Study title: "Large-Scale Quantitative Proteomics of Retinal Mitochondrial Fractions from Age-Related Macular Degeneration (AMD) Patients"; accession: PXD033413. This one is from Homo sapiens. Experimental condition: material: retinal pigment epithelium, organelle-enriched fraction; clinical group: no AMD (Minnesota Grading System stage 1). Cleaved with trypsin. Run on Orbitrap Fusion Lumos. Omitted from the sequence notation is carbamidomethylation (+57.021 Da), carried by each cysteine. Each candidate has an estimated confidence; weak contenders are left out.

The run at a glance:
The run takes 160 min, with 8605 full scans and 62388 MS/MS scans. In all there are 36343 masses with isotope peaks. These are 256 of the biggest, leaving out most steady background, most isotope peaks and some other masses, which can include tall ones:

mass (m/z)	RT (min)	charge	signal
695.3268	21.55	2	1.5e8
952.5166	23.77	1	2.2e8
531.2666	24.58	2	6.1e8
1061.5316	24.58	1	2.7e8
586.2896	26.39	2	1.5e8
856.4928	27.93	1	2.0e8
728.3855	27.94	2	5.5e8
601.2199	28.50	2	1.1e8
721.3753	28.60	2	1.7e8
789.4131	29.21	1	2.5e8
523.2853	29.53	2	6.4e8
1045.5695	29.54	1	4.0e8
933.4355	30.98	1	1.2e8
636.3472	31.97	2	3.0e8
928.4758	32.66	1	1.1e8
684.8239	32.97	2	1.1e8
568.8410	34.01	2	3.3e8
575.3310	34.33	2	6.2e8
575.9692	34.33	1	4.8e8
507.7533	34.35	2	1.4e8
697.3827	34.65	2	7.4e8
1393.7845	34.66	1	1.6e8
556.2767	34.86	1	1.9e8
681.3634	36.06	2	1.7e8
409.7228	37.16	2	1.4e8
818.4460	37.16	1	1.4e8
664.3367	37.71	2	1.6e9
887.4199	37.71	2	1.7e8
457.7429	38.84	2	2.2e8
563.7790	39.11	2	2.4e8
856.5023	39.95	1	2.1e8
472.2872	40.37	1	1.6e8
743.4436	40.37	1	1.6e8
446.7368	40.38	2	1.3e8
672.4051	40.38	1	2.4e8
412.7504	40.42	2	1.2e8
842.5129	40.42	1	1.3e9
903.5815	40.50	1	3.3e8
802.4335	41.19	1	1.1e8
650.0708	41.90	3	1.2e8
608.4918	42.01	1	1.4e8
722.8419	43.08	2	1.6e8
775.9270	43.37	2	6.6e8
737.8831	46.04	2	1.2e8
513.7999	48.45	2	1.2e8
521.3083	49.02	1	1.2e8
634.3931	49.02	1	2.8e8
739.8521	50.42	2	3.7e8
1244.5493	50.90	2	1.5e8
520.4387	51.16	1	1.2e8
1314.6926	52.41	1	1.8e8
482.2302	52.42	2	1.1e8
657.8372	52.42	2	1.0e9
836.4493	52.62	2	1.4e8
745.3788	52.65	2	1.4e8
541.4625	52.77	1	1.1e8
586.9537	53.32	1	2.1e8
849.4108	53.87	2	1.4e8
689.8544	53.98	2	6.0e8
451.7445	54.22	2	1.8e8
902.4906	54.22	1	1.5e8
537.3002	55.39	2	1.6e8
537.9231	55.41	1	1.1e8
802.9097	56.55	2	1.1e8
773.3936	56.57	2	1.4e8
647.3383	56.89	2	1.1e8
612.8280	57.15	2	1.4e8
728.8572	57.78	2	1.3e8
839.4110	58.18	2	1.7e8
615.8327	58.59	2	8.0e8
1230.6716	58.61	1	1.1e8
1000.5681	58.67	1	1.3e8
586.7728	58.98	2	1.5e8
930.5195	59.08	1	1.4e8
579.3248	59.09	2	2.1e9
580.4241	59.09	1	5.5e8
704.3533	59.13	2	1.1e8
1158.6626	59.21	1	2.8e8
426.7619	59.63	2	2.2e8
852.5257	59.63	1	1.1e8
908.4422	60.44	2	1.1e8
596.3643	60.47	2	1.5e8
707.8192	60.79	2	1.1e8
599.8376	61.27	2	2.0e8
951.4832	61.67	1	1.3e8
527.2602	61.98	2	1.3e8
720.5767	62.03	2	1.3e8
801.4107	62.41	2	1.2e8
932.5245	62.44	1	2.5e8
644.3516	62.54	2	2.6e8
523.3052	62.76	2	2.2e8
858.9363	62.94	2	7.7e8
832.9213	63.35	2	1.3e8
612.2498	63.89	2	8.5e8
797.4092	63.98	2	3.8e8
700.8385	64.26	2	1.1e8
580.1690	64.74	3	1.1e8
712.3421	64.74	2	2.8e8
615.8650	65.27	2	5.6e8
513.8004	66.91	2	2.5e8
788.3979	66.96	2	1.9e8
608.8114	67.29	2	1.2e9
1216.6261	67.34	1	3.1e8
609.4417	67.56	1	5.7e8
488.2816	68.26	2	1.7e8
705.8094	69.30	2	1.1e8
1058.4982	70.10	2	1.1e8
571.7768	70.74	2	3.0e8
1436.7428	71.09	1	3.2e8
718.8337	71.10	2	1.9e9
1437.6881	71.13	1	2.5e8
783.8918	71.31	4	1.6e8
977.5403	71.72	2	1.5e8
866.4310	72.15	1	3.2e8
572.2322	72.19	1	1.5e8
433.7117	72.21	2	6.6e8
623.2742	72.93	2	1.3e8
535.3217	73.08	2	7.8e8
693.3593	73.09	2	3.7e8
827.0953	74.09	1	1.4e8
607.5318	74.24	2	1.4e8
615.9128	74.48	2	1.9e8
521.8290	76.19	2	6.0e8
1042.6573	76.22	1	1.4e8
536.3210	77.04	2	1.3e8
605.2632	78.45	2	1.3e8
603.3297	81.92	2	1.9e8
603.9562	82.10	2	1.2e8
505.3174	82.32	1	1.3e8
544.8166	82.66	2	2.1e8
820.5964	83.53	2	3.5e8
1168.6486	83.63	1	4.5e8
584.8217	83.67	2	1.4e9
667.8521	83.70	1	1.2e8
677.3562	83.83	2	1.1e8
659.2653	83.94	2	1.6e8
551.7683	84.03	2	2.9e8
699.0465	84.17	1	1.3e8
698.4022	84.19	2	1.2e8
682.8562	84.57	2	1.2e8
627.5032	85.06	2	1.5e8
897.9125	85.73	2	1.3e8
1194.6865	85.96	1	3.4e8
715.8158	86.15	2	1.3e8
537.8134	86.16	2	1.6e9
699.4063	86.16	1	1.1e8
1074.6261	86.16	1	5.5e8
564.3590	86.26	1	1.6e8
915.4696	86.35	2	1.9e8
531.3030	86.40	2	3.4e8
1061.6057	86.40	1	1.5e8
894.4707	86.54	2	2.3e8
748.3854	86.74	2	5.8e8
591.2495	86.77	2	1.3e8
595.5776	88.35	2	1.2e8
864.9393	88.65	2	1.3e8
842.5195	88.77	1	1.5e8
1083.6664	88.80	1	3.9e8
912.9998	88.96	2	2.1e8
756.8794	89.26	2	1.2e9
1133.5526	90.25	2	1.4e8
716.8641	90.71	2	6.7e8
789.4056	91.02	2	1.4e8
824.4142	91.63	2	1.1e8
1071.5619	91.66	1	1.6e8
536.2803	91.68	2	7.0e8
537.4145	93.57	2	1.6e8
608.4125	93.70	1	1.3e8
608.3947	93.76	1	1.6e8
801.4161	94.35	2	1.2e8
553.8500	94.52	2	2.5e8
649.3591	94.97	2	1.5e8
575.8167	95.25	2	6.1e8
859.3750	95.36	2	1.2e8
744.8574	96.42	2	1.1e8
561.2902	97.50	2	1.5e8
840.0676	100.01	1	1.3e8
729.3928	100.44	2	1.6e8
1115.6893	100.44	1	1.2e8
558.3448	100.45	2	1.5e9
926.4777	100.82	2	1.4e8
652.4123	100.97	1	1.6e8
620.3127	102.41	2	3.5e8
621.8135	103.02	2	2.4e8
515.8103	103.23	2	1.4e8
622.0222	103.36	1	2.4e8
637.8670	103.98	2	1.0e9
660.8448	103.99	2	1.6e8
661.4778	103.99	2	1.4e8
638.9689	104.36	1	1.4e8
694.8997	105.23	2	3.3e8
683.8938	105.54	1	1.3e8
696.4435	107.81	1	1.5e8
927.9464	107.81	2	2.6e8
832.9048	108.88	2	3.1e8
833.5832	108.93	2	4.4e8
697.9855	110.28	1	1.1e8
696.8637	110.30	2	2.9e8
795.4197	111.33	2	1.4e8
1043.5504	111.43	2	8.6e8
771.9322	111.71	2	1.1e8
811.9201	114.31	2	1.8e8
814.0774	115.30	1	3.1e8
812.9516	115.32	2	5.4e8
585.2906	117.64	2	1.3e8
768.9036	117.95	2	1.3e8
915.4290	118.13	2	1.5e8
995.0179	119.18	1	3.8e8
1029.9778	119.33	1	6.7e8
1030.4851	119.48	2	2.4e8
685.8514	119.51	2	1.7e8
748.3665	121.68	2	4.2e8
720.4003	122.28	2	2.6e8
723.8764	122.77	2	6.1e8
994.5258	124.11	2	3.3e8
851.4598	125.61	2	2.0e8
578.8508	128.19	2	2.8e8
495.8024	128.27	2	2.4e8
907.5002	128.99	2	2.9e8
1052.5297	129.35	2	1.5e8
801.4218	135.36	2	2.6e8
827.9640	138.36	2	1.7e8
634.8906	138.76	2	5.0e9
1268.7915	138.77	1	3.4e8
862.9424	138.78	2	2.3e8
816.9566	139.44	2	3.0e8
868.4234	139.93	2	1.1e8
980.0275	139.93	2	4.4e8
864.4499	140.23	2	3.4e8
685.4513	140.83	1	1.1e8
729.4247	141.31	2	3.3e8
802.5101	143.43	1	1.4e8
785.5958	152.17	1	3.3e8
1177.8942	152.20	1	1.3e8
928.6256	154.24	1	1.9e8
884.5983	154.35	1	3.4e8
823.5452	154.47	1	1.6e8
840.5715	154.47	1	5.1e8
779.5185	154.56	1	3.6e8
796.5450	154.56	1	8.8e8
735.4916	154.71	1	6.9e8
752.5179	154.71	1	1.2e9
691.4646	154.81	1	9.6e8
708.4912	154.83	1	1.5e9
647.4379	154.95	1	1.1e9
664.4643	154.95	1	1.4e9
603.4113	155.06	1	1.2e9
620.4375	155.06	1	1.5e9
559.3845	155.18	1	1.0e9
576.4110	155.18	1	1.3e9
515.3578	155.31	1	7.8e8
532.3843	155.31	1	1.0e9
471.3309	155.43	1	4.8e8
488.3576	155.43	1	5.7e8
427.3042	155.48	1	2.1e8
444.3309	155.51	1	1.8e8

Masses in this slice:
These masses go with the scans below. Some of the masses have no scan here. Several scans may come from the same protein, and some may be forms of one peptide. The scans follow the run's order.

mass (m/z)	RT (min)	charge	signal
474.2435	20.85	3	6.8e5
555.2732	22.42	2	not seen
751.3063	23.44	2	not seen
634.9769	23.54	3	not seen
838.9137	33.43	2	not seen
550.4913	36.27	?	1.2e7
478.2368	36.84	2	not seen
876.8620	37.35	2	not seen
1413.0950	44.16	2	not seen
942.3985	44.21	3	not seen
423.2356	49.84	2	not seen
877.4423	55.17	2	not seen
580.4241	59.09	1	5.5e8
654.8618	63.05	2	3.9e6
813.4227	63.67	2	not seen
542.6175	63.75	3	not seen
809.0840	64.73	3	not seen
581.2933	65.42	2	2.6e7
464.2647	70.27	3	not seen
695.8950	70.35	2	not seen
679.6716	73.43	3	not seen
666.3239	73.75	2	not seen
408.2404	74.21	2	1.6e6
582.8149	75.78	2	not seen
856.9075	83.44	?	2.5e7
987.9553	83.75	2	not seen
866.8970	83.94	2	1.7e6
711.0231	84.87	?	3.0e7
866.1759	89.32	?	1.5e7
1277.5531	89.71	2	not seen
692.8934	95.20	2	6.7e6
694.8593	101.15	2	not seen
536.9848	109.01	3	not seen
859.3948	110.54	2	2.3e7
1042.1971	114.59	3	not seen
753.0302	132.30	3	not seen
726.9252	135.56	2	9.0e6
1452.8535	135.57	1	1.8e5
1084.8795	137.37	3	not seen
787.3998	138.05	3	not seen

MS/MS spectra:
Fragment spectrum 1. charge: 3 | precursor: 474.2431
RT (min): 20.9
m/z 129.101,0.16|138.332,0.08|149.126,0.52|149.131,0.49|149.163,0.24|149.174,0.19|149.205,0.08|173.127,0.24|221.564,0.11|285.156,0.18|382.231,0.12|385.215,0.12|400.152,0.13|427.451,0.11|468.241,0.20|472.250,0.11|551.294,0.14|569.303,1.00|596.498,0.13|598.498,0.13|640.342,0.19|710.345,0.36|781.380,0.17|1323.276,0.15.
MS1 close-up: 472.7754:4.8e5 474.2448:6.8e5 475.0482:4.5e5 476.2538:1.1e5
Peak labels: 385.215 y3, 472.250 y4, 569.303 y5, 285.156 y5++, 640.342 y6, 468.241 b4, 710.345 b6, 781.380 b7, 129.101 y1-H2O, 551.294 y5-H2O
Possible peptides: {"(pyro)-QKVEQNAAPSHTK": "very high"}
Source protein: Small ribosomal subunit protein uS11m (MRPS11, P82912)

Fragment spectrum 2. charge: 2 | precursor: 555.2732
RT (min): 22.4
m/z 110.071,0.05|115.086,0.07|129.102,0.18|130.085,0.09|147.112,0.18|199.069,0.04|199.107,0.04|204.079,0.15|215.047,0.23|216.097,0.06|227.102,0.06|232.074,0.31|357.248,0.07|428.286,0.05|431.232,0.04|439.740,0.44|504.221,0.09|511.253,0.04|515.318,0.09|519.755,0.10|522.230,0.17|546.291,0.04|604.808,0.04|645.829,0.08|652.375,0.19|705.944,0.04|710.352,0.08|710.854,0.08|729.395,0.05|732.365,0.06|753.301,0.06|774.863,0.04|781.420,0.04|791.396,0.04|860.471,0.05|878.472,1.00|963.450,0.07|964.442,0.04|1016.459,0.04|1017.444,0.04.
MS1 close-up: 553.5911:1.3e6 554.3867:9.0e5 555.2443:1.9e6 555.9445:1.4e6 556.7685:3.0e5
Peak labels: 147.112 y1, 357.248 y3, 428.286 y4, 515.318 y5, 652.375 y6, 781.420 y7, 878.472 y8, 439.740 y8++, 519.755 y9++, 232.074 b2, 753.301 b7, 129.102 y1-H2O, 130.085 y1-NH3, 860.471 y8-H2O, 431.232 y8-NH3++, 204.079 a2, 199.107 int(PE-CO), 227.102 int(PE), 522.230 int(PEHSA), 110.071 immonium H
Possible peptides: {"ACPEHSAPIK": "very high"}
Source protein: Sialin (SLC17A5, Q9NRA2)

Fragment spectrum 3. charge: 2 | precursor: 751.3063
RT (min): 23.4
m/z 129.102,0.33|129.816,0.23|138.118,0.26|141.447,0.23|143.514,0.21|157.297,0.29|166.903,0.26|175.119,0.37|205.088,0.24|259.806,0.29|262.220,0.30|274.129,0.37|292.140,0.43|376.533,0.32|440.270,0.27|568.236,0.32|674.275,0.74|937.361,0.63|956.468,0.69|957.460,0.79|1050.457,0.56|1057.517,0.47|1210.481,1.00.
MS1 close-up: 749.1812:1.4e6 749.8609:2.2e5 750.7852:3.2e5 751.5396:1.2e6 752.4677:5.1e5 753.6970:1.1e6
Peak labels: 175.119 y1, 937.361 y8, 1050.457 y9, 1210.481 y10, 674.275 y11++, 292.140 b3, 274.129 b3-H2O
Possible peptides: {"GPHCLNGGQCMDR": "high"}
Source protein: Neurogenic locus notch homolog protein 2 (NOTCH2, Q04721)

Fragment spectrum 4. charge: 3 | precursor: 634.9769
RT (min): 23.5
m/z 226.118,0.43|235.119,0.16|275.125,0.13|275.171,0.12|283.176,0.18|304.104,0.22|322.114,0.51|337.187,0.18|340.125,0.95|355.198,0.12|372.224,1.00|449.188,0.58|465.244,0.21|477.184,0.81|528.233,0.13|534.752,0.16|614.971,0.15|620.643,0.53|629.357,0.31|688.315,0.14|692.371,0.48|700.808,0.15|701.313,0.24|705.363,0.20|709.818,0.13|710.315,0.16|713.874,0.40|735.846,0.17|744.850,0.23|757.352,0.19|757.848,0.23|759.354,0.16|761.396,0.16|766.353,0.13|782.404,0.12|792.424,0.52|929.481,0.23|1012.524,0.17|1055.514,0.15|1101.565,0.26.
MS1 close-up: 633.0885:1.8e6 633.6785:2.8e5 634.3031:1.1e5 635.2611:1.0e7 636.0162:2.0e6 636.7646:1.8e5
Peak labels: 275.171 y2, 372.224 y3, 629.357 y6, 792.424 y7, 929.481 y8, 465.244 y8++, 1101.565 y10, 713.874 y13++, 782.404 y14++, 340.125 b3, 477.184 b4, 709.818 b13++, 766.353 b14++, 355.198 y3-NH3, 705.363 y13-NH3++, 322.114 b3-H2O, 700.808 b13-H2O++, 757.352 b14-H2O++, 757.848 b14-NH3++, 449.188 a4, 226.118 int(PQ), 235.119 int(HP), 275.125 int(HH), 701.313 b13-H2O++ isotope, 710.315 b13++ isotope
Possible peptides: {"DSHHPAR(cit)TAHYGSLPQK": "high"}
Source protein: Myelin basic protein (MBP, P02686)

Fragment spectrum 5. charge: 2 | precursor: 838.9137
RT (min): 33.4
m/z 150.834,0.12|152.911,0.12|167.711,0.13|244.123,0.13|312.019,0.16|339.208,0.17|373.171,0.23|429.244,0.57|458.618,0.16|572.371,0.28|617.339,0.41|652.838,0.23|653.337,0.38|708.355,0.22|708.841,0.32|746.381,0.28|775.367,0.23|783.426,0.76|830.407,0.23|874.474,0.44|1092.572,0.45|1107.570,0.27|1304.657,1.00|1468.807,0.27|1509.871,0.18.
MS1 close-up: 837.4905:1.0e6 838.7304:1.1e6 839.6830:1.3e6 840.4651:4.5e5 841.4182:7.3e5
Peak labels: 617.339 y6, 746.381 y7, 874.474 y8, 1092.572 y10, 1304.657 y12, 652.838 y12++, 373.171 b3, 708.355 y13-H2O++, 708.841 y13-NH3++, 830.407 parent-NH3++
Possible peptides: {"KDEPDAFKELGTGNR": "high"}
Source protein: Prolyl 4-hydroxylase subunit alpha-1 (P4HA1, P13674)

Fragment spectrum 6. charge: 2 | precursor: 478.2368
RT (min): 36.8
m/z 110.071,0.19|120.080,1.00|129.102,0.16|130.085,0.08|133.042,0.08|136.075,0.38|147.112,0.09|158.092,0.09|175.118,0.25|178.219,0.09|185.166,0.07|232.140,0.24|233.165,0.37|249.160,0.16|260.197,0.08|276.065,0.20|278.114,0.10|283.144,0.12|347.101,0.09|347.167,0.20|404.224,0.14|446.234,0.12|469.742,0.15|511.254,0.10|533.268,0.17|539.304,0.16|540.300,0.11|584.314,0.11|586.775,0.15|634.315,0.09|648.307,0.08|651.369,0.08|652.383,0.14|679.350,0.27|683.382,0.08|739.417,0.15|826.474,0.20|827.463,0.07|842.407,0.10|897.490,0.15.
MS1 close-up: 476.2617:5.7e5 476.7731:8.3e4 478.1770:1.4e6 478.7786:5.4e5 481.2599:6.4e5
Peak labels: nothing assigned
Possible peptides: none found

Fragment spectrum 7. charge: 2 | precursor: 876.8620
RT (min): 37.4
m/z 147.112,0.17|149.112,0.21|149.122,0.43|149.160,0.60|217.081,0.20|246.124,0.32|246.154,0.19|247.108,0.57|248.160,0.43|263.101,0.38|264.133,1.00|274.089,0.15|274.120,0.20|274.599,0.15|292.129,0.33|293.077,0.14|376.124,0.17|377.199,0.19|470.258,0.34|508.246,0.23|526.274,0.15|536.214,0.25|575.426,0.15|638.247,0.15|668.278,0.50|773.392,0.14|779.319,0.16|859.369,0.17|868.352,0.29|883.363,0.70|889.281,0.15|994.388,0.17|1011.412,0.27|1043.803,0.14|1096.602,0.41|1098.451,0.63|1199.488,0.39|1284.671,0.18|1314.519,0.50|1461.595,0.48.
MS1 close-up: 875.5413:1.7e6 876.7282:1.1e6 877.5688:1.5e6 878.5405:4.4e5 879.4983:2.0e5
Peak labels: 147.112 y1, 248.160 y2, 377.199 y3, 508.246 y4, 668.278 y5, 883.363 y7, 1011.412 y8, 1098.451 y9, 1199.488 y10, 1314.519 y11, 1461.595 y12, 292.129 b2, 779.319 y6-NH3, 994.388 y8-NH3, 274.120 b2-H2O, 536.214 b4-H2O, 638.247 b5-NH3, 264.133 a2, 868.352 parent-NH3++, 217.081 int(DT), 263.101 int(FD)
Possible peptides: {"QYFDTSQSQCMETK": "very high"}
Source protein: Zinc transporter ZIP12 (SLC39A12, Q504Y0)

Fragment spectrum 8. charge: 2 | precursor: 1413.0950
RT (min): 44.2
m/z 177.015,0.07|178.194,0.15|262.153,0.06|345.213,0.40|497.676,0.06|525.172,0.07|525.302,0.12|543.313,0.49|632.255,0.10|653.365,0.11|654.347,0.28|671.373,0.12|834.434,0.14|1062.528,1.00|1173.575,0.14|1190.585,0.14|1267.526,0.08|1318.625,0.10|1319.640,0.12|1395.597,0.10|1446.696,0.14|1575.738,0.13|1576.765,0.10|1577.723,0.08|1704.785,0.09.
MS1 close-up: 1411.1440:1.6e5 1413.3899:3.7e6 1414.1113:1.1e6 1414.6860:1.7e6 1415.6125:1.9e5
Peak labels: 345.213 y3, 543.313 y5, 671.373 y6, 834.434 y7, 1062.528 y9, 1190.585 y10, 1446.696 y12, 1575.738 y13, 1704.785 y14, 632.255 b7, 525.302 y5-H2O, 653.365 y6-H2O, 654.347 y6-NH3
Possible peptides: {"GSGTEEANEDMEEQQQPMYQPTPTK": "high"}
Source protein: Large neutral amino acids transporter small subunit 2 (SLC7A8, Q9UHI5)

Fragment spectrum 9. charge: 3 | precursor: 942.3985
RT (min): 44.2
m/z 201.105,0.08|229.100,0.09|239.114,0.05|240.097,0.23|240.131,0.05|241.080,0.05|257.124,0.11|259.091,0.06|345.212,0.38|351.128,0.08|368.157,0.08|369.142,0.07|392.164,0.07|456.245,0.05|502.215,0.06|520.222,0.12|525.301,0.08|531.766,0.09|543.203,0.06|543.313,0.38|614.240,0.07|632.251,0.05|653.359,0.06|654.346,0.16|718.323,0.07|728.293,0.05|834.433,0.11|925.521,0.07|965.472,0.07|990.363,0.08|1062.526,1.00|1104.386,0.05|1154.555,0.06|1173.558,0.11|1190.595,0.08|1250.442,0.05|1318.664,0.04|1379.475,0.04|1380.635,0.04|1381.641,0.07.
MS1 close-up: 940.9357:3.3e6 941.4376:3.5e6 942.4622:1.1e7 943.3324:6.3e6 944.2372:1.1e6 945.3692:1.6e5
Same neutral mass as scan 8, in a different charge state and at about the same time. The peaks in common include scan 8's b7, y3, y5, y7, y9 and y10.
Peak labels: 345.212 y3, 543.313 y5, 834.433 y7, 965.472 y8, 1062.526 y9, 531.766 y9++, 1190.595 y10, 632.251 b7, 990.363 b10, 1250.442 b12, 1379.475 b13, 525.301 y5-H2O, 653.359 y6-H2O, 654.346 y6-NH3, 1173.558 y10-NH3, 543.203 b6-H2O, 614.240 b7-H2O, 1104.386 b11-NH3, 201.105 int(PM-CO), 229.100 int(PM), 241.080 int(EE-H2O), 257.124 int(QQ), 259.091 int(EE), 392.164 int(PMY), 520.222 int(QPMY), 718.323 int(PMYQPT)
Possible peptides: {"GSGTEEANEDMEEQQQPMYQPTPTK": "high"}
Source protein: Large neutral amino acids transporter small subunit 2 (SLC7A8, Q9UHI5)

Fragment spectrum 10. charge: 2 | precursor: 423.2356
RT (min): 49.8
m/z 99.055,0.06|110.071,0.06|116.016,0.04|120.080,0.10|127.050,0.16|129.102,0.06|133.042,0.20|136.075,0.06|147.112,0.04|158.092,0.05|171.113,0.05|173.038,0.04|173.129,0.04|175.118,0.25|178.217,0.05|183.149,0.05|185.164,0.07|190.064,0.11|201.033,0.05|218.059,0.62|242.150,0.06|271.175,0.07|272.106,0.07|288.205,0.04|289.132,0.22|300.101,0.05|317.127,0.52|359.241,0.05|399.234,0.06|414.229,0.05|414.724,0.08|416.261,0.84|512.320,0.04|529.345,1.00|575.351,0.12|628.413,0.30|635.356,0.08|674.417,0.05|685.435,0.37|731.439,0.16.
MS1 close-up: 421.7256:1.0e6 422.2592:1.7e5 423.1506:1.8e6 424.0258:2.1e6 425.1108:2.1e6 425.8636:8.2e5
Peak labels: 175.118 y1, 288.205 y2, 359.241 y3, 416.261 y4, 529.345 y5, 628.413 y6, 685.435 y7, 218.059 b2, 317.127 b3, 158.092 y1-NH3, 271.175 y2-NH3, 399.234 y4-NH3, 512.320 y5-NH3, 133.042 a1, 190.064 a2, 289.132 a3, 414.229 parent-H2O++, 414.724 parent-NH3++, 171.113 int(LG), 242.150 int(LGA)
Possible peptides: {"CGVLGALR": "very high"}
Source protein: Protein THEM6 (THEM6, Q8WUY1)

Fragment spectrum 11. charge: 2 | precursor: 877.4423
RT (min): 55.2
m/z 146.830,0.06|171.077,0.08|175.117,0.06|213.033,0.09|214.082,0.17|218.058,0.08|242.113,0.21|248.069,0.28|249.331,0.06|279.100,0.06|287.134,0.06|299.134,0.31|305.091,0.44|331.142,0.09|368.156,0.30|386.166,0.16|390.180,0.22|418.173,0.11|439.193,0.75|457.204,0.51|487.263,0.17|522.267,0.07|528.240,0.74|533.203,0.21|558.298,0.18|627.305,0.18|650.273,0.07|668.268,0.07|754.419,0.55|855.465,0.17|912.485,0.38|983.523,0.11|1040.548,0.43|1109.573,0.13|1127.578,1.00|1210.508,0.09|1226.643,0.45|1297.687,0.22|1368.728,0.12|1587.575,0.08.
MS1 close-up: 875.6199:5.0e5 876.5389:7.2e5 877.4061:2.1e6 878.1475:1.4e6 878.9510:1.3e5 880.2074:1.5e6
Peak labels: 175.117 y1, 487.263 y5, 558.298 y6, 754.419 y8, 855.465 y9, 912.485 y10, 983.523 y11, 1040.548 y12, 1127.578 y13, 1226.643 y14, 1297.687 y15, 1368.728 y16, 171.077 b2, 242.113 b3, 299.134 b4, 386.166 b5, 457.204 b6, 528.240 b7, 627.305 b8, 1109.573 y13-H2O, 368.156 b5-H2O, 439.193 b6-H2O, 287.134 int(AGSA)
Possible peptides: {"(ac)-AGAGSAAVSGAGTPVAGPTGR": "very high"}
Source protein: SNARE-associated protein Snapin (SNAPIN, O95295)

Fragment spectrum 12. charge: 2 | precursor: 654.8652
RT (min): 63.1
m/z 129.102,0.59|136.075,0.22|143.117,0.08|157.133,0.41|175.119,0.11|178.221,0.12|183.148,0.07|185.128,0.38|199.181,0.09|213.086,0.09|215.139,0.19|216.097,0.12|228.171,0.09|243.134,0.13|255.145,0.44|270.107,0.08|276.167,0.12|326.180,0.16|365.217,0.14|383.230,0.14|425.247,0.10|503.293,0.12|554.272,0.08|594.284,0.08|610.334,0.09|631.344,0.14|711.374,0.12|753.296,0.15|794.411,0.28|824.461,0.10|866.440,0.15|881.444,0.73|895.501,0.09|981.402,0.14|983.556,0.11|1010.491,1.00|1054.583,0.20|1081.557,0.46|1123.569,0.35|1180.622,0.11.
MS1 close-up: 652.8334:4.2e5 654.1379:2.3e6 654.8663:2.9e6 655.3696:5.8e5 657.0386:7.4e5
Peak labels: 255.145 y2, 326.180 y3, 425.247 y4, 610.334 y6, 711.374 y7, 824.461 y8, 895.501 y9, 1081.557 y11, 1180.622 y12, 228.171 b2, 983.556 b10, 1054.583 b11
Possible peptides: {"KVADALTNAVAHV": "very high"}
Source protein: Hemoglobin subunit alpha (HBA1, P69905) (or a close relative)

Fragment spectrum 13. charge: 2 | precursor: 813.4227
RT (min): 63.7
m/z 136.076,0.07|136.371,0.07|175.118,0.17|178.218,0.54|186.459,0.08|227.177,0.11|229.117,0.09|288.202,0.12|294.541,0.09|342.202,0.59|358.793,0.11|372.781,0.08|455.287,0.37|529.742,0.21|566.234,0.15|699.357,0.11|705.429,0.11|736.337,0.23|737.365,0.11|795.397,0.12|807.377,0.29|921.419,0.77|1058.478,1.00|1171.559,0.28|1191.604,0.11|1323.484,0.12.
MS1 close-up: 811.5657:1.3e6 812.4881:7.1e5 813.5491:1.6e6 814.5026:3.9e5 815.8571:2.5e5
Peak labels: 175.118 y1, 566.234 y5, 736.337 y7, 807.377 y8, 921.419 y9, 1058.478 y10, 529.742 y10++, 1171.559 y11, 229.117 b2, 342.202 b3, 455.287 b4, 705.429 b6, 227.177 int(IL)
Possible peptides: {"LDILIHNAGISSCGR": "very high"}
Source protein: Dehydrogenase/reductase SDR family member 13 (DHRS13, Q6UX07)

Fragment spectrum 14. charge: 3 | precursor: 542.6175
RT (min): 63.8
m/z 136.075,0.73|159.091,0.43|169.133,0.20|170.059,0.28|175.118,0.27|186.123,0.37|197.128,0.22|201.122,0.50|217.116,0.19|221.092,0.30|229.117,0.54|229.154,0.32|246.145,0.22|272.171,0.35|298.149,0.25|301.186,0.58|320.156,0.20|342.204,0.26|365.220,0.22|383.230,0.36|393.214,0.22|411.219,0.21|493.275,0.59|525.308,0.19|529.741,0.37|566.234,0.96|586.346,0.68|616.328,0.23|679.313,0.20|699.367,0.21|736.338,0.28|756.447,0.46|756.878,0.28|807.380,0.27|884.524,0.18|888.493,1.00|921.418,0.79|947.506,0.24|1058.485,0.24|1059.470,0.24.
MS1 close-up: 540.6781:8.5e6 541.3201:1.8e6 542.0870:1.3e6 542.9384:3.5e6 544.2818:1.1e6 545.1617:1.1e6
The same neutral mass as scan 13, in a different charge state and at about the same time. Recurring here: that scan's b3, y1, y5, y7, y8, y9, y10 and y10++.
Peak labels: 175.118 y1, 566.234 y5, 679.313 y6, 736.338 y7, 807.380 y8, 921.418 y9, 1058.485 y10, 529.741 y10++, 699.367 y13++, 756.878 y14++, 229.117 b2, 342.204 b3, 201.122 a2
Possible peptides: {"LDILIHNAGISSCGR": "very high"}
Source protein: Dehydrogenase/reductase SDR family member 13 (DHRS13, Q6UX07)

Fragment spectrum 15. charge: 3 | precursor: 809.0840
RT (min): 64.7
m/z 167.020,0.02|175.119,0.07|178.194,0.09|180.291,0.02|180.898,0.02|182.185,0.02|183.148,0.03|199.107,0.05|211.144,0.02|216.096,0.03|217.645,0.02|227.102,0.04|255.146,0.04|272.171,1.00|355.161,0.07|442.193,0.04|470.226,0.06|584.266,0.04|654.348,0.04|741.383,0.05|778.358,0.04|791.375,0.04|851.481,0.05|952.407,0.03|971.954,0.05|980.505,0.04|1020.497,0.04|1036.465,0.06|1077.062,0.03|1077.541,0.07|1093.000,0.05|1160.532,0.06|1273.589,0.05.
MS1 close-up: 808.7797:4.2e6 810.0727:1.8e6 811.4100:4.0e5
Peak labels: nothing assigned
Possible peptides: no reliable match

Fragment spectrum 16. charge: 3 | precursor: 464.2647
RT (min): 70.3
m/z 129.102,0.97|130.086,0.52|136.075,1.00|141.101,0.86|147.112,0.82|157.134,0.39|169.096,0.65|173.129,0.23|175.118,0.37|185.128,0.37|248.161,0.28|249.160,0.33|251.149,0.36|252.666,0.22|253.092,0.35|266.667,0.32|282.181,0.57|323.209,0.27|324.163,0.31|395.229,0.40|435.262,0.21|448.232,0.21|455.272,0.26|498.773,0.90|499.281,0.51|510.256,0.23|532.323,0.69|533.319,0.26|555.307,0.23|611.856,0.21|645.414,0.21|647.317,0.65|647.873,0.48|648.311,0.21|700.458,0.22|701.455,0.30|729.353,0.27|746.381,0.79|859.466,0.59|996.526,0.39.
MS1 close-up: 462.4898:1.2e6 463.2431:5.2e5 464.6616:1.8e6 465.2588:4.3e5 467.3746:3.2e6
Peak labels: 147.112 y1, 248.161 y2, 395.229 y3, 510.256 y4, 647.317 y5, 324.163 y5++, 746.381 y6, 859.466 y7, 996.526 y8, 498.773 y8++, 555.307 y9++, 611.856 y10++, 169.096 b2, 282.181 b3, 532.323 b5, 266.667 b5++, 645.414 b6, 323.209 b6++, 129.102 y1-H2O, 130.086 y1-NH3, 729.353 y6-NH3, 141.101 a2, 157.134 int(AL-CO), 185.128 int(AL), 251.149 int(LH), 253.092 int(HD)
Possible peptides: {"PALLHLVHDFTK": "very high"}
Source protein: Solute carrier family 12 member 2 (SLC12A2, P55011)

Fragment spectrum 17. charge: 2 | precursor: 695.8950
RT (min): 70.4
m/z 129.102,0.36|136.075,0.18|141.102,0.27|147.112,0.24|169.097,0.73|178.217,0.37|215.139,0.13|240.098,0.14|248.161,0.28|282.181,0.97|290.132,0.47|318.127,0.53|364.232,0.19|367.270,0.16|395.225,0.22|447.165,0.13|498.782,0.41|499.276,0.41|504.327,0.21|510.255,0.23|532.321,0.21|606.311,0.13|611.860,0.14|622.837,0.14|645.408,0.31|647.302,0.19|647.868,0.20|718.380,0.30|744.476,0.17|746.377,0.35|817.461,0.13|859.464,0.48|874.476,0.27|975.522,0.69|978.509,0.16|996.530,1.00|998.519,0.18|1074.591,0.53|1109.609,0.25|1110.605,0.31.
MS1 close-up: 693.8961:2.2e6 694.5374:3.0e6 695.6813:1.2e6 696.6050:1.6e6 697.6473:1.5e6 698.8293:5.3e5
The same neutral mass as scan 16, in a different charge state and at about the same time. Shared peaks include scan 16's y1, y2, y3, y4, y6, y7, y8 and y10++.
Peak labels: 147.112 y1, 248.161 y2, 395.225 y3, 510.255 y4, 746.377 y6, 859.464 y7, 996.530 y8, 1109.609 y9, 611.860 y10++, 169.097 b2, 282.181 b3, 532.321 b5, 645.408 b6, 744.476 b7, 498.782 b9++, 622.837 b11++, 129.102 y1-H2O, 978.509 y8-H2O, 141.102 a2, 504.327 a5, 364.232 int(LLH), 1110.605 y9 isotope
Possible peptides: {"PALLHLVHDFTK": "very high"}
Source protein: Solute carrier family 12 member 2 (SLC12A2, P55011)

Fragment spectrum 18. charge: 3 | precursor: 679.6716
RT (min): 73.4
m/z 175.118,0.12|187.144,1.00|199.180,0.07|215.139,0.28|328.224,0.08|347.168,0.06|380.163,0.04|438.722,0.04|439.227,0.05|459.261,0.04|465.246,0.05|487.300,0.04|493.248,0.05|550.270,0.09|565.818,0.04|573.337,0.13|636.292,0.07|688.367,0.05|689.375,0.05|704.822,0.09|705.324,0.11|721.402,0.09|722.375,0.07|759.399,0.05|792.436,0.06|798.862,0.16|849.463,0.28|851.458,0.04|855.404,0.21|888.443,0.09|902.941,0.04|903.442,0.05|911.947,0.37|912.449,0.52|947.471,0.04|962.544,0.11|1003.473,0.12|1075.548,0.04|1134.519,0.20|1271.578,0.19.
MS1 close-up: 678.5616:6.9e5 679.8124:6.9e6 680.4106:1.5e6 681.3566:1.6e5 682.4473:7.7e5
Peak labels: 175.118 y1, 347.168 y3, 573.337 y5, 688.367 y6, 759.399 y7, 888.443 y8, 1003.473 y9, 1134.519 y10, 1271.578 y11, 636.292 y11++, 704.822 y12++, 798.862 y14++, 855.404 y15++, 911.947 y16++, 215.139 b2, 328.224 b3, 902.941 y16-H2O++, 903.442 y16-NH3++, 187.144 a2, 705.324 y12++ isotope, 912.449 y16++ isotope
Possible peptides: {"TILLSTHHMDEADLLGDR": "very high"}
Source protein: ATP-binding cassette sub-family A member 2 (ABCA2, Q9BZC7)
Likely interfering peptide: QHLGATGGPGAQLGASFLQAR (3+, m/z 679.69): 487.300 y4, 721.402 y6, 792.436 y7, 849.463 y8, 947.471 b11, 962.544 y9

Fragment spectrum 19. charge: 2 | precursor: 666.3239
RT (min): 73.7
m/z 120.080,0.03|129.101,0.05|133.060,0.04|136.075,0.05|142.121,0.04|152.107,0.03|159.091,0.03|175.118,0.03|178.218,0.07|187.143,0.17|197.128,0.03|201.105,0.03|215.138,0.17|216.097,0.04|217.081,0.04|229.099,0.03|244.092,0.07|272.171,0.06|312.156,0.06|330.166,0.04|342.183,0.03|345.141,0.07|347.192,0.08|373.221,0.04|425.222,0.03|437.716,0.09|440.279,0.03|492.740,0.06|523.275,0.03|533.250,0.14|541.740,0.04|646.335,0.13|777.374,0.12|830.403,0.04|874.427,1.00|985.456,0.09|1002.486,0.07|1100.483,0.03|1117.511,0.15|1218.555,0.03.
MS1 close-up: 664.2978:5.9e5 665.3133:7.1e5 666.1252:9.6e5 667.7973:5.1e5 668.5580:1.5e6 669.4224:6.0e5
Peak labels: 175.118 y1, 272.171 y2, 373.221 y3, 533.250 y4, 646.335 y5, 777.374 y6, 874.427 y7, 437.716 y7++, 1002.486 y8, 1117.511 y9, 1218.555 y10, 215.138 b2, 330.166 b3, 985.456 y8-NH3, 492.740 y8-H2O++, 1100.483 y9-NH3, 197.128 b2-H2O, 312.156 b3-H2O, 187.143 a2, 201.105 int(PM-CO), 216.097 int(DQ-CO), 217.081 int(TD), 229.099 int(PM), 244.092 int(DQ), 342.183 int(PMI), 345.141 int(TDQ)
Possible peptides: {"LTDQPMICTPR": "very high"}
Source protein: Retinol dehydrogenase 10 (RDH10, Q8IZV5)

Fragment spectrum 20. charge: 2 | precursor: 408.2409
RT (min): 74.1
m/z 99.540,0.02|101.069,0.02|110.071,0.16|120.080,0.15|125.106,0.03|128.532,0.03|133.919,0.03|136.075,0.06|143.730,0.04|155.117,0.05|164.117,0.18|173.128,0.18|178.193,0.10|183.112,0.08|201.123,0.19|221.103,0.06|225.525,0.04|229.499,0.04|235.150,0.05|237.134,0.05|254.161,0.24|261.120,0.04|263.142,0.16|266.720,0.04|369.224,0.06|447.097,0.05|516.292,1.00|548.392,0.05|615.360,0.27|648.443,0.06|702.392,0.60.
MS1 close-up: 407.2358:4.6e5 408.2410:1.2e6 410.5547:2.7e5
Peak labels: 263.142 y2, 516.292 y4, 615.360 y5, 702.392 y6, 201.123 b2, 183.112 b2-H2O, 173.128 a2, 254.161 int(PR), 120.080 immonium F
Possible peptides: {"LSVPRPF": "high"}
Source protein: Bis(5'-adenosyl)-triphosphatase ENPP4 (ENPP4, Q9Y6X5)

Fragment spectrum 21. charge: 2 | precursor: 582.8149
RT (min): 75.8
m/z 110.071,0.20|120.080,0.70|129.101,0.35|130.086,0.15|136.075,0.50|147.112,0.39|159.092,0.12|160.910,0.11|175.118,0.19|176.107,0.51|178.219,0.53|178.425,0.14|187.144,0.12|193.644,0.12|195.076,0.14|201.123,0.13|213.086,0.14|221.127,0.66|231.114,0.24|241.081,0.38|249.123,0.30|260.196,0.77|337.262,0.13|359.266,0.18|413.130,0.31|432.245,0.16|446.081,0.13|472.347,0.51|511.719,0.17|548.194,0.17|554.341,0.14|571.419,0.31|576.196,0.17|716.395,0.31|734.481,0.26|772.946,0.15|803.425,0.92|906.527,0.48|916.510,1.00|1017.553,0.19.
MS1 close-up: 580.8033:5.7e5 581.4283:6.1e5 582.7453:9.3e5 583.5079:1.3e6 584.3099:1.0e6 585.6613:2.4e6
Peak labels: 147.112 y1, 260.196 y2, 432.245 y4, 716.395 y7, 803.425 y8, 916.510 y9, 1017.553 y10, 249.123 b2, 129.101 y1-H2O, 130.086 y1-NH3, 231.114 b2-H2O, 221.127 a2, 201.123 int(LS), 120.080 immonium F
Possible peptides: {"FTLSANVGDLK": "very high"}
Source protein: Vacuolar protein sorting-associated protein 16 homolog (VPS16, Q9H269)
Likely interfering peptide: EEGDYVLVLK (2+, m/z 582.81): 359.266 y3, 472.347 y4, 571.419 y5, 734.481 y6, 906.527 y8

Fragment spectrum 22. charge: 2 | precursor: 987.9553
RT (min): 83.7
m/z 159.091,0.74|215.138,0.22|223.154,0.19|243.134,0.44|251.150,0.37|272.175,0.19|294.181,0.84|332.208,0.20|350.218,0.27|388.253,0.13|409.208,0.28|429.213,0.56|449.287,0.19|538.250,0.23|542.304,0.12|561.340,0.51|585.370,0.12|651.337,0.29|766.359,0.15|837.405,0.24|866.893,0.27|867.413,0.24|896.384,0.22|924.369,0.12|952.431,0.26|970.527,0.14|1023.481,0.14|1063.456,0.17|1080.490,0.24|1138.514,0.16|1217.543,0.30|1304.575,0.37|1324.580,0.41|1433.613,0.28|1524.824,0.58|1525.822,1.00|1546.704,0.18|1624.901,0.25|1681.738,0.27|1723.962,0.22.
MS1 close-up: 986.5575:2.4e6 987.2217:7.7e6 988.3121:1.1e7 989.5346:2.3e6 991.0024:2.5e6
Peak labels: 294.181 y2, 409.208 y3, 538.250 y4, 651.337 y5, 766.359 y6, 837.405 y7, 952.431 y8, 1080.490 y9, 1217.543 y10, 1304.575 y11, 1433.613 y12, 1546.704 y13, 866.893 y14++, 243.134 b2, 429.213 b3, 1023.481 b8, 1138.514 b9, 1324.580 b11, 1681.738 b14, 1063.456 y9-NH3, 215.138 a2, 159.091 immonium W
Possible peptides: {"IEWLESHQDADIEDFK": "very high"}
Source protein: Endoplasmic reticulum chaperone BiP (HSPA5, P11021)

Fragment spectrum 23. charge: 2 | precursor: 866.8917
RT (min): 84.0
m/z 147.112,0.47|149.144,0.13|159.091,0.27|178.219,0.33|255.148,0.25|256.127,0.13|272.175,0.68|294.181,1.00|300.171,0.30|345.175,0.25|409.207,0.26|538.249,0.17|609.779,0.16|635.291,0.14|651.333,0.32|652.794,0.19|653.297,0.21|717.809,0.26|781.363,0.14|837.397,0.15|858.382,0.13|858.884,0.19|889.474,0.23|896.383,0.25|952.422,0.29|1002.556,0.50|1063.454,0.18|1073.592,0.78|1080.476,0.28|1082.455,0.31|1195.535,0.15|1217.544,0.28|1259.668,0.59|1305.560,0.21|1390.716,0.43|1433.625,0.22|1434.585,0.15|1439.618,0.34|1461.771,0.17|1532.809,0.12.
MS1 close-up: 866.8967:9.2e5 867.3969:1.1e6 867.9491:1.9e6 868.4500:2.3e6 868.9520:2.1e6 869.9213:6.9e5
Against scan 22, the neutral mass is about 242.13 Da lighter. Recurring here: scan 22's y3, y4, y5, y7, y8, y9, y10 and y12. Shifted by that mass: scan 22's b8 to 781.363 (b6 here), b9 to 896.383 (b7 here), b11 to 1082.455 (b9 here), b14 to 1439.618 (b12 here).
Peak labels: 147.112 y1, 294.181 y2, 409.207 y3, 538.249 y4, 651.333 y5, 837.397 y7, 952.422 y8, 1080.476 y9, 1217.544 y10, 652.794 y11++, 1433.625 y12, 300.171 b2, 653.297 b5, 781.363 b6, 896.383 b7, 1082.455 b9, 1195.535 b10, 1439.618 b12, 1063.454 y9-NH3, 635.291 b5-H2O, 272.175 a2, 858.382 parent-NH3++, 159.091 immonium W, 858.884 parent-NH3++ isotope
Possible peptides: {"WLESHQDADIEDFK": "very high"}
Source protein: Endoplasmic reticulum chaperone BiP (HSPA5, P11021)

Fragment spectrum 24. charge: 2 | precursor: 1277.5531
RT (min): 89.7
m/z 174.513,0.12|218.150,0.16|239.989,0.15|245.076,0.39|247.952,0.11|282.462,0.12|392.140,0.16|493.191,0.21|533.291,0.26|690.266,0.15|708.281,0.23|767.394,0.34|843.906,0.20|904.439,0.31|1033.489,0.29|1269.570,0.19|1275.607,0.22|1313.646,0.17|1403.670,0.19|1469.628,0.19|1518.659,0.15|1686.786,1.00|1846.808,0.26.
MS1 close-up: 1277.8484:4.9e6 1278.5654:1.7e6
Peak labels: nothing assigned
Possible peptides: unknown

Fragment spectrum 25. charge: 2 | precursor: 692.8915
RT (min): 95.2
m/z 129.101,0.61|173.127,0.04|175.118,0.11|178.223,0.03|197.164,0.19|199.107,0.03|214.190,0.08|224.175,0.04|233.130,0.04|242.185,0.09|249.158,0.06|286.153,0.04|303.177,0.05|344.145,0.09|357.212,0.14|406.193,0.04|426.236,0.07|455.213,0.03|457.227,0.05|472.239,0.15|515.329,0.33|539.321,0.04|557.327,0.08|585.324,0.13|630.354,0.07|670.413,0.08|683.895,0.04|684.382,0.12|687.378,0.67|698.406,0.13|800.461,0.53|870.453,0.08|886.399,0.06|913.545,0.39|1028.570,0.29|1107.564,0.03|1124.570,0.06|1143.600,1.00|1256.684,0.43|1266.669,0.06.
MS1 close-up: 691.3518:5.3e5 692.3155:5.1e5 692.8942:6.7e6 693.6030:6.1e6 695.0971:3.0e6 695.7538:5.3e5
Peak labels: 175.118 y1, 303.177 y2, 515.329 y4, 630.354 y5, 687.378 y6, 800.461 y7, 913.545 y8, 1028.570 y9, 1143.600 y10, 1256.684 y11, 242.185 b2, 357.212 b3, 472.239 b4, 585.324 b5, 698.406 b6, 870.453 b8, 286.153 y2-NH3, 224.175 b2-H2O, 455.213 b4-NH3, 214.190 a2, 557.327 a5, 670.413 a6, 684.382 parent-NH3++, 344.145 int(IDD), 457.227 int(IDDL)
Possible peptides: {"KIDDLIGDLVQR": "very high"}
Source protein: Bis(5'-adenosyl)-triphosphatase ENPP4 (ENPP4, Q9Y6X5)

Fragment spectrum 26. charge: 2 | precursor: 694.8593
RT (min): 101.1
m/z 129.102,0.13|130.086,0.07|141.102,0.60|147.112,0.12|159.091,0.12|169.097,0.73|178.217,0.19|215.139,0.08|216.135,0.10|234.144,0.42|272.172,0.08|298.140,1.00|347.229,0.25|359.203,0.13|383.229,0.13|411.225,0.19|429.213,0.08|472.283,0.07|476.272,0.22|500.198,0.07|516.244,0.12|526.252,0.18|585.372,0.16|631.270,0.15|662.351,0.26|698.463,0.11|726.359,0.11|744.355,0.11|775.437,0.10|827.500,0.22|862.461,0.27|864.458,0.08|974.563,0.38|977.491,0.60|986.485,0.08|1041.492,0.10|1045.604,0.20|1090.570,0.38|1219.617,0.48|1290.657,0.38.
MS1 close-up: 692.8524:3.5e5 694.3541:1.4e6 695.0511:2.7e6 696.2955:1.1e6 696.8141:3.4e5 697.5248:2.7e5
Peak labels: nothing assigned
Possible peptides: unidentified

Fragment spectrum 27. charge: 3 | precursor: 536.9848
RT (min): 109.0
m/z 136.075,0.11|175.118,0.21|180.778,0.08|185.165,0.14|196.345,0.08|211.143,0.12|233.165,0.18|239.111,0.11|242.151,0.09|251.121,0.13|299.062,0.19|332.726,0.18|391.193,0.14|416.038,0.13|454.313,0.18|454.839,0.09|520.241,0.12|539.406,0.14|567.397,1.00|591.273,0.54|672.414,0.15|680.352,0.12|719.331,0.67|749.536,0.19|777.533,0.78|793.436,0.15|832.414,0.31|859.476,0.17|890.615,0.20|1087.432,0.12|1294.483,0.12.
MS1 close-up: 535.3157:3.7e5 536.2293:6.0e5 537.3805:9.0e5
Peak labels: 175.118 y1, 391.193 y3, 591.273 y5, 719.331 y6, 832.414 y7, 454.313 b4, 567.397 b5, 332.726 b6++, 777.533 b7, 890.615 b8, 539.406 a5, 749.536 a7, 211.143 int(LP), 242.151 int(LQ)
Possible peptides: {"RIALLPLLQAETDR": "very high"}
Source protein: NADH dehydrogenase [ubiquinone] 1 alpha subcomplex subunit 13 (NDUFA13, Q9P0J0)

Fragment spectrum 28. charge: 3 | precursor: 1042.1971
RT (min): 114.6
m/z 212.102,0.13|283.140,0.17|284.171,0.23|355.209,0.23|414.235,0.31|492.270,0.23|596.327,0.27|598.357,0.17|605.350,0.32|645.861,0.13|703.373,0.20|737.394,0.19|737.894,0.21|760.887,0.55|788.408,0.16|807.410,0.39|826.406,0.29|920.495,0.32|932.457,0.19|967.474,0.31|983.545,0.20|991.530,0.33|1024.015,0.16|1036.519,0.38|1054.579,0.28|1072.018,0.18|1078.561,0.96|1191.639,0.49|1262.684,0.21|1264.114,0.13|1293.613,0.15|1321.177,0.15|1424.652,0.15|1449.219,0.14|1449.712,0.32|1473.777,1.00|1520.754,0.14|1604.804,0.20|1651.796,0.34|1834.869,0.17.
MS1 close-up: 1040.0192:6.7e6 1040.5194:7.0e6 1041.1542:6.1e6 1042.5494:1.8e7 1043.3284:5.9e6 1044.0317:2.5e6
Peak labels: 284.171 y2, 355.209 y3, 492.270 y4, 605.350 y5, 807.410 y7, 920.495 y8, 991.530 y9, 1078.561 y10, 1262.684 y12, 1473.777 y14, 737.394 y14++, 1604.804 y15, 1834.869 y17, 1264.114 y24++, 1449.219 y28++, 414.235 b4, 598.357 b6, 983.545 b10, 1054.579 b11, 1191.639 b12, 596.327 b12++, 645.861 b13++, 703.373 b14++, 1520.754 b15, 760.887 b15++, 1651.796 b16, 826.406 b16++, 967.474 b19++, 1024.015 b20++, 1036.519 parent-NH3+++, 212.102 int(PN), 283.140 int(PNA), 737.894 y14++ isotope, 1449.712 y28++ isotope
Possible peptides: {"KVADALTNAVAHVDDMPNALSALSDLHAHK": "very high"}
Source protein: Hemoglobin subunit alpha (HBA1, P69905) (or a close relative)

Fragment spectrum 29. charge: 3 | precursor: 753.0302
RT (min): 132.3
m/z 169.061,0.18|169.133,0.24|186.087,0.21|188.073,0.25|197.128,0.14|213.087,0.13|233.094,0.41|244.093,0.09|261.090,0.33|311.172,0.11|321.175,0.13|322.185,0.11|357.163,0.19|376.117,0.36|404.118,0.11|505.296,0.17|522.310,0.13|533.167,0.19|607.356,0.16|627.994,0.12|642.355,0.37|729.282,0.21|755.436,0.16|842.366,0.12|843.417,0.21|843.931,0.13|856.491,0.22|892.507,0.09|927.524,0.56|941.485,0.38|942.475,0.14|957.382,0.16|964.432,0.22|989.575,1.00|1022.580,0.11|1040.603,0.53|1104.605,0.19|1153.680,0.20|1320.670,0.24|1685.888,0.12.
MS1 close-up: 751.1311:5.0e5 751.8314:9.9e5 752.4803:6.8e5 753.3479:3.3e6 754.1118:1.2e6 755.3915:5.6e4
Peak labels: 321.175 y3, 505.296 y5, 642.355 y6, 755.436 y7, 856.491 y8, 927.524 y9, 1040.603 y10, 1153.680 y11, 843.417 y15++, 941.485 y17++, 627.994 y17+++, 261.090 b2, 376.117 b3, 1022.580 y10-H2O, 233.094 a2, 169.133 int(PV-CO), 197.128 int(PV), 213.087 int(DP), 244.093 int(EN), 322.185 int(LHA), 533.167 int(CENE), 729.282 int(PVCENE)
Possible peptides: {"MEDPVCENEILATLHAISSK": "very high"}
Source protein: Glycine dehydrogenase (decarboxylating), mitochondrial (GLDC, P23378)

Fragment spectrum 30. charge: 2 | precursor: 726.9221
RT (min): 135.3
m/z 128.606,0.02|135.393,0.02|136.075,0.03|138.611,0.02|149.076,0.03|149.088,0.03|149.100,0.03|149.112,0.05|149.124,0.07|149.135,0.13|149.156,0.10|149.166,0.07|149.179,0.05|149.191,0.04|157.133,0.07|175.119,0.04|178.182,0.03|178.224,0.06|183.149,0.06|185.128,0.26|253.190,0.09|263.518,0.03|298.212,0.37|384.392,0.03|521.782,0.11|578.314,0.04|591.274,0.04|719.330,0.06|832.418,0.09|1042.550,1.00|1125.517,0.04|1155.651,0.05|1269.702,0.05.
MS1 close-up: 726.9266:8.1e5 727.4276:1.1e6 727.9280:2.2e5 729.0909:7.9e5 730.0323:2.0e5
Against scan 27, this peptide measures about 156.10 Da lighter. Recurring here: that scan's y1, y5, y6 and y7. Shifted by that mass: that scan's b4 to 298.212 (b3 here).
Peak labels: 175.119 y1, 591.274 y5, 719.330 y6, 832.418 y7, 1042.550 y9, 521.782 y9++, 1155.651 y10, 578.314 y10++, 185.128 b2, 298.212 b3, 157.133 a2
Possible peptides: {"IALLPLLQAETDR": "very high"}
Source protein: NADH dehydrogenase [ubiquinone] 1 alpha subcomplex subunit 13 (NDUFA13, Q9P0J0)

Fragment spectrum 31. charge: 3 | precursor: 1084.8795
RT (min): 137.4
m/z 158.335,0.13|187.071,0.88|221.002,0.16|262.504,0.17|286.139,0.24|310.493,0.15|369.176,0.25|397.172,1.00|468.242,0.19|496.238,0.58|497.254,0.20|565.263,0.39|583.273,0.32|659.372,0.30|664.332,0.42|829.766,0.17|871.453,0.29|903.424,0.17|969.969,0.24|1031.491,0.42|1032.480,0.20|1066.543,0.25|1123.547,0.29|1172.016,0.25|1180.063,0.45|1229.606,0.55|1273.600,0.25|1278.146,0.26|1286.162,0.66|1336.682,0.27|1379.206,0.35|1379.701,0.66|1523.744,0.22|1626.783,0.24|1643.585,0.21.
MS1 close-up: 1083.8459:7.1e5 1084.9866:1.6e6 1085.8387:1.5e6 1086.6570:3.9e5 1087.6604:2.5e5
Peak labels: 659.372 y5, 871.453 y7, 1031.491 y8, 1273.600 y10, 1523.744 y12, 1180.063 y21++, 1229.606 y22++, 1286.162 y23++, 1379.206 y25++, 286.139 b3, 397.172 b4, 496.238 b5, 583.273 b6, 565.263 b6-H2O, 664.332 b7-H2O, 369.176 a4, 468.242 a5, 1379.701 y25++ isotope
Possible peptides: {"EVGE(-h2o)VSVLVNNAGVVSGHHLLECPDELIER": "very low", "EVGEVS(-h2o)VLVNNAGVVSGHHLLECPDELIER": "very low"}
Source protein: Retinol dehydrogenase 10 (RDH10, Q8IZV5), if the peptide is right

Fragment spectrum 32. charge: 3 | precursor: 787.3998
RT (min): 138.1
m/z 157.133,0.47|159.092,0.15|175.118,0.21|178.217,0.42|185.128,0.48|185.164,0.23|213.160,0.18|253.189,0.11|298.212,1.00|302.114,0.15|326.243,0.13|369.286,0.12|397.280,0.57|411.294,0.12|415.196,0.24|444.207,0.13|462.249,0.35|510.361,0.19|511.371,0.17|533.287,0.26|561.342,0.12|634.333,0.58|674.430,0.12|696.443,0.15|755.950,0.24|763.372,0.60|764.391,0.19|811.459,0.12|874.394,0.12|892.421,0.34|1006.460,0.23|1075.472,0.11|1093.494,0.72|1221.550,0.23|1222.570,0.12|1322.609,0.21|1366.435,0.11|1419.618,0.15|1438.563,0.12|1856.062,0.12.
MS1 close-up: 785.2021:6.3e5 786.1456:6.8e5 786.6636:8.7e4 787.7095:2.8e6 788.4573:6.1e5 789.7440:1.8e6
Peak labels: 175.118 y1, 462.249 y4, 533.287 y5, 634.333 y6, 763.372 y7, 892.421 y8, 1006.460 y9, 1093.494 y10, 1221.550 y11, 1322.609 y12, 185.128 b2, 298.212 b3, 397.280 b4, 510.361 b5, 696.443 b6, 1075.472 y10-H2O, 1419.618 y13-NH3, 157.133 a2, 369.286 a4, 185.164 int(LV-CO), 213.160 int(LV), 302.114 int(WD), 326.243 int(LLV), 415.196 int(LWD), 444.207 int(DINT), 159.092 immonium W
Possible peptides: {"ALLVLWDINTQSNEETAGMVR": "very high"}
Source protein: Retinol dehydrogenase 10 (RDH10, Q8IZV5)

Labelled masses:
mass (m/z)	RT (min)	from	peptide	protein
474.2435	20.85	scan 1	(pyro)-QKVEQNAAPSHTK	MRPS11
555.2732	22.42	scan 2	ACPEHSAPIK	SLC17A5
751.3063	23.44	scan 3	GPHCLNGGQCMDR	NOTCH2
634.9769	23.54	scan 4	DSHHPAR(cit)TAHYGSLPQK	MBP
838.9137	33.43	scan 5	KDEPDAFKELGTGNR	P4HA1
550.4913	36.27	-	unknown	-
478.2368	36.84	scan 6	unknown	-
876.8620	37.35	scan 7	QYFDTSQSQCMETK	SLC39A12
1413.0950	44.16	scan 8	GSGTEEANEDMEEQQQPMYQPTPTK	SLC7A8
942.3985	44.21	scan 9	GSGTEEANEDMEEQQQPMYQPTPTK	SLC7A8
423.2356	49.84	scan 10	CGVLGALR	THEM6
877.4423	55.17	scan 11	(ac)-AGAGSAAVSGAGTPVAGPTGR	SNAPIN
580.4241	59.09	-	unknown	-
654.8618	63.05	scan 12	KVADALTNAVAHV	HBA1 (or a close relative)
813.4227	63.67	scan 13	LDILIHNAGISSCGR	DHRS13
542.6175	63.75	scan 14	LDILIHNAGISSCGR	DHRS13
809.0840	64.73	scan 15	unknown	-
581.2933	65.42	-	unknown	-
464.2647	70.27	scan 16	PALLHLVHDFTK	SLC12A2
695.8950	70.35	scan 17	PALLHLVHDFTK	SLC12A2
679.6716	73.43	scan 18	TILLSTHHMDEADLLGDR	ABCA2
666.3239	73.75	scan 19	LTDQPMICTPR	RDH10
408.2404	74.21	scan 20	LSVPRPF	ENPP4
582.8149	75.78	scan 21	FTLSANVGDLK	VPS16
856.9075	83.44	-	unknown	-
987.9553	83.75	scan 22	IEWLESHQDADIEDFK	HSPA5
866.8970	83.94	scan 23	WLESHQDADIEDFK	HSPA5
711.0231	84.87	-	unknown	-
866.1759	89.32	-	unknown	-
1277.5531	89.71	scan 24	unknown	-
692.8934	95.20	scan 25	KIDDLIGDLVQR	ENPP4
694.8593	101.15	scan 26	unknown	-
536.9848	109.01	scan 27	RIALLPLLQAETDR	NDUFA13
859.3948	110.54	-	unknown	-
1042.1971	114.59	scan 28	KVADALTNAVAHVDDMPNALSALSDLHAHK	HBA1 (or a close relative)
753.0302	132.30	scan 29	MEDPVCENEILATLHAISSK	GLDC
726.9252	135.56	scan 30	IALLPLLQAETDR	NDUFA13
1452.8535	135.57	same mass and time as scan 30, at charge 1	IALLPLLQAETDR	NDUFA13
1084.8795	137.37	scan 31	EVGE(-h2o)VSVLVNNAGVVSGHHLLECPDELIER (only a guess)	RDH10, if the peptide is right
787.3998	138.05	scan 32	ALLVLWDINTQSNEETAGMVR	RDH10

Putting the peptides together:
- Scans 12 and 28: 2 peptides of Hemoglobin subunit alpha (HBA1, P69905). These scans cover residues 62-91 of its 142 residues.
- Scans 19 and 32: 2 peptides of Retinol dehydrogenase 10 (RDH10, Q8IZV5). These scans cover residues 61-81 and 281-291 of its 341 residues. Scan 31 may belong here too.
- Scans 20 and 25: 2 peptides of Bis(5'-adenosyl)-triphosphatase ENPP4 (ENPP4, Q9Y6X5). These scans cover residues 209-220 and 432-438 of its 453 residues.
- Scans 22 and 23: 2 peptides of Endoplasmic reticulum chaperone BiP (HSPA5, P11021). These scans cover residues 602-617 of its 654 residues.
- Scans 27 and 30: 2 peptides of NADH dehydrogenase [ubiquinone] 1 alpha subcomplex subunit 13 (NDUFA13, Q9P0J0). These scans cover residues 68-81 of its 144 residues.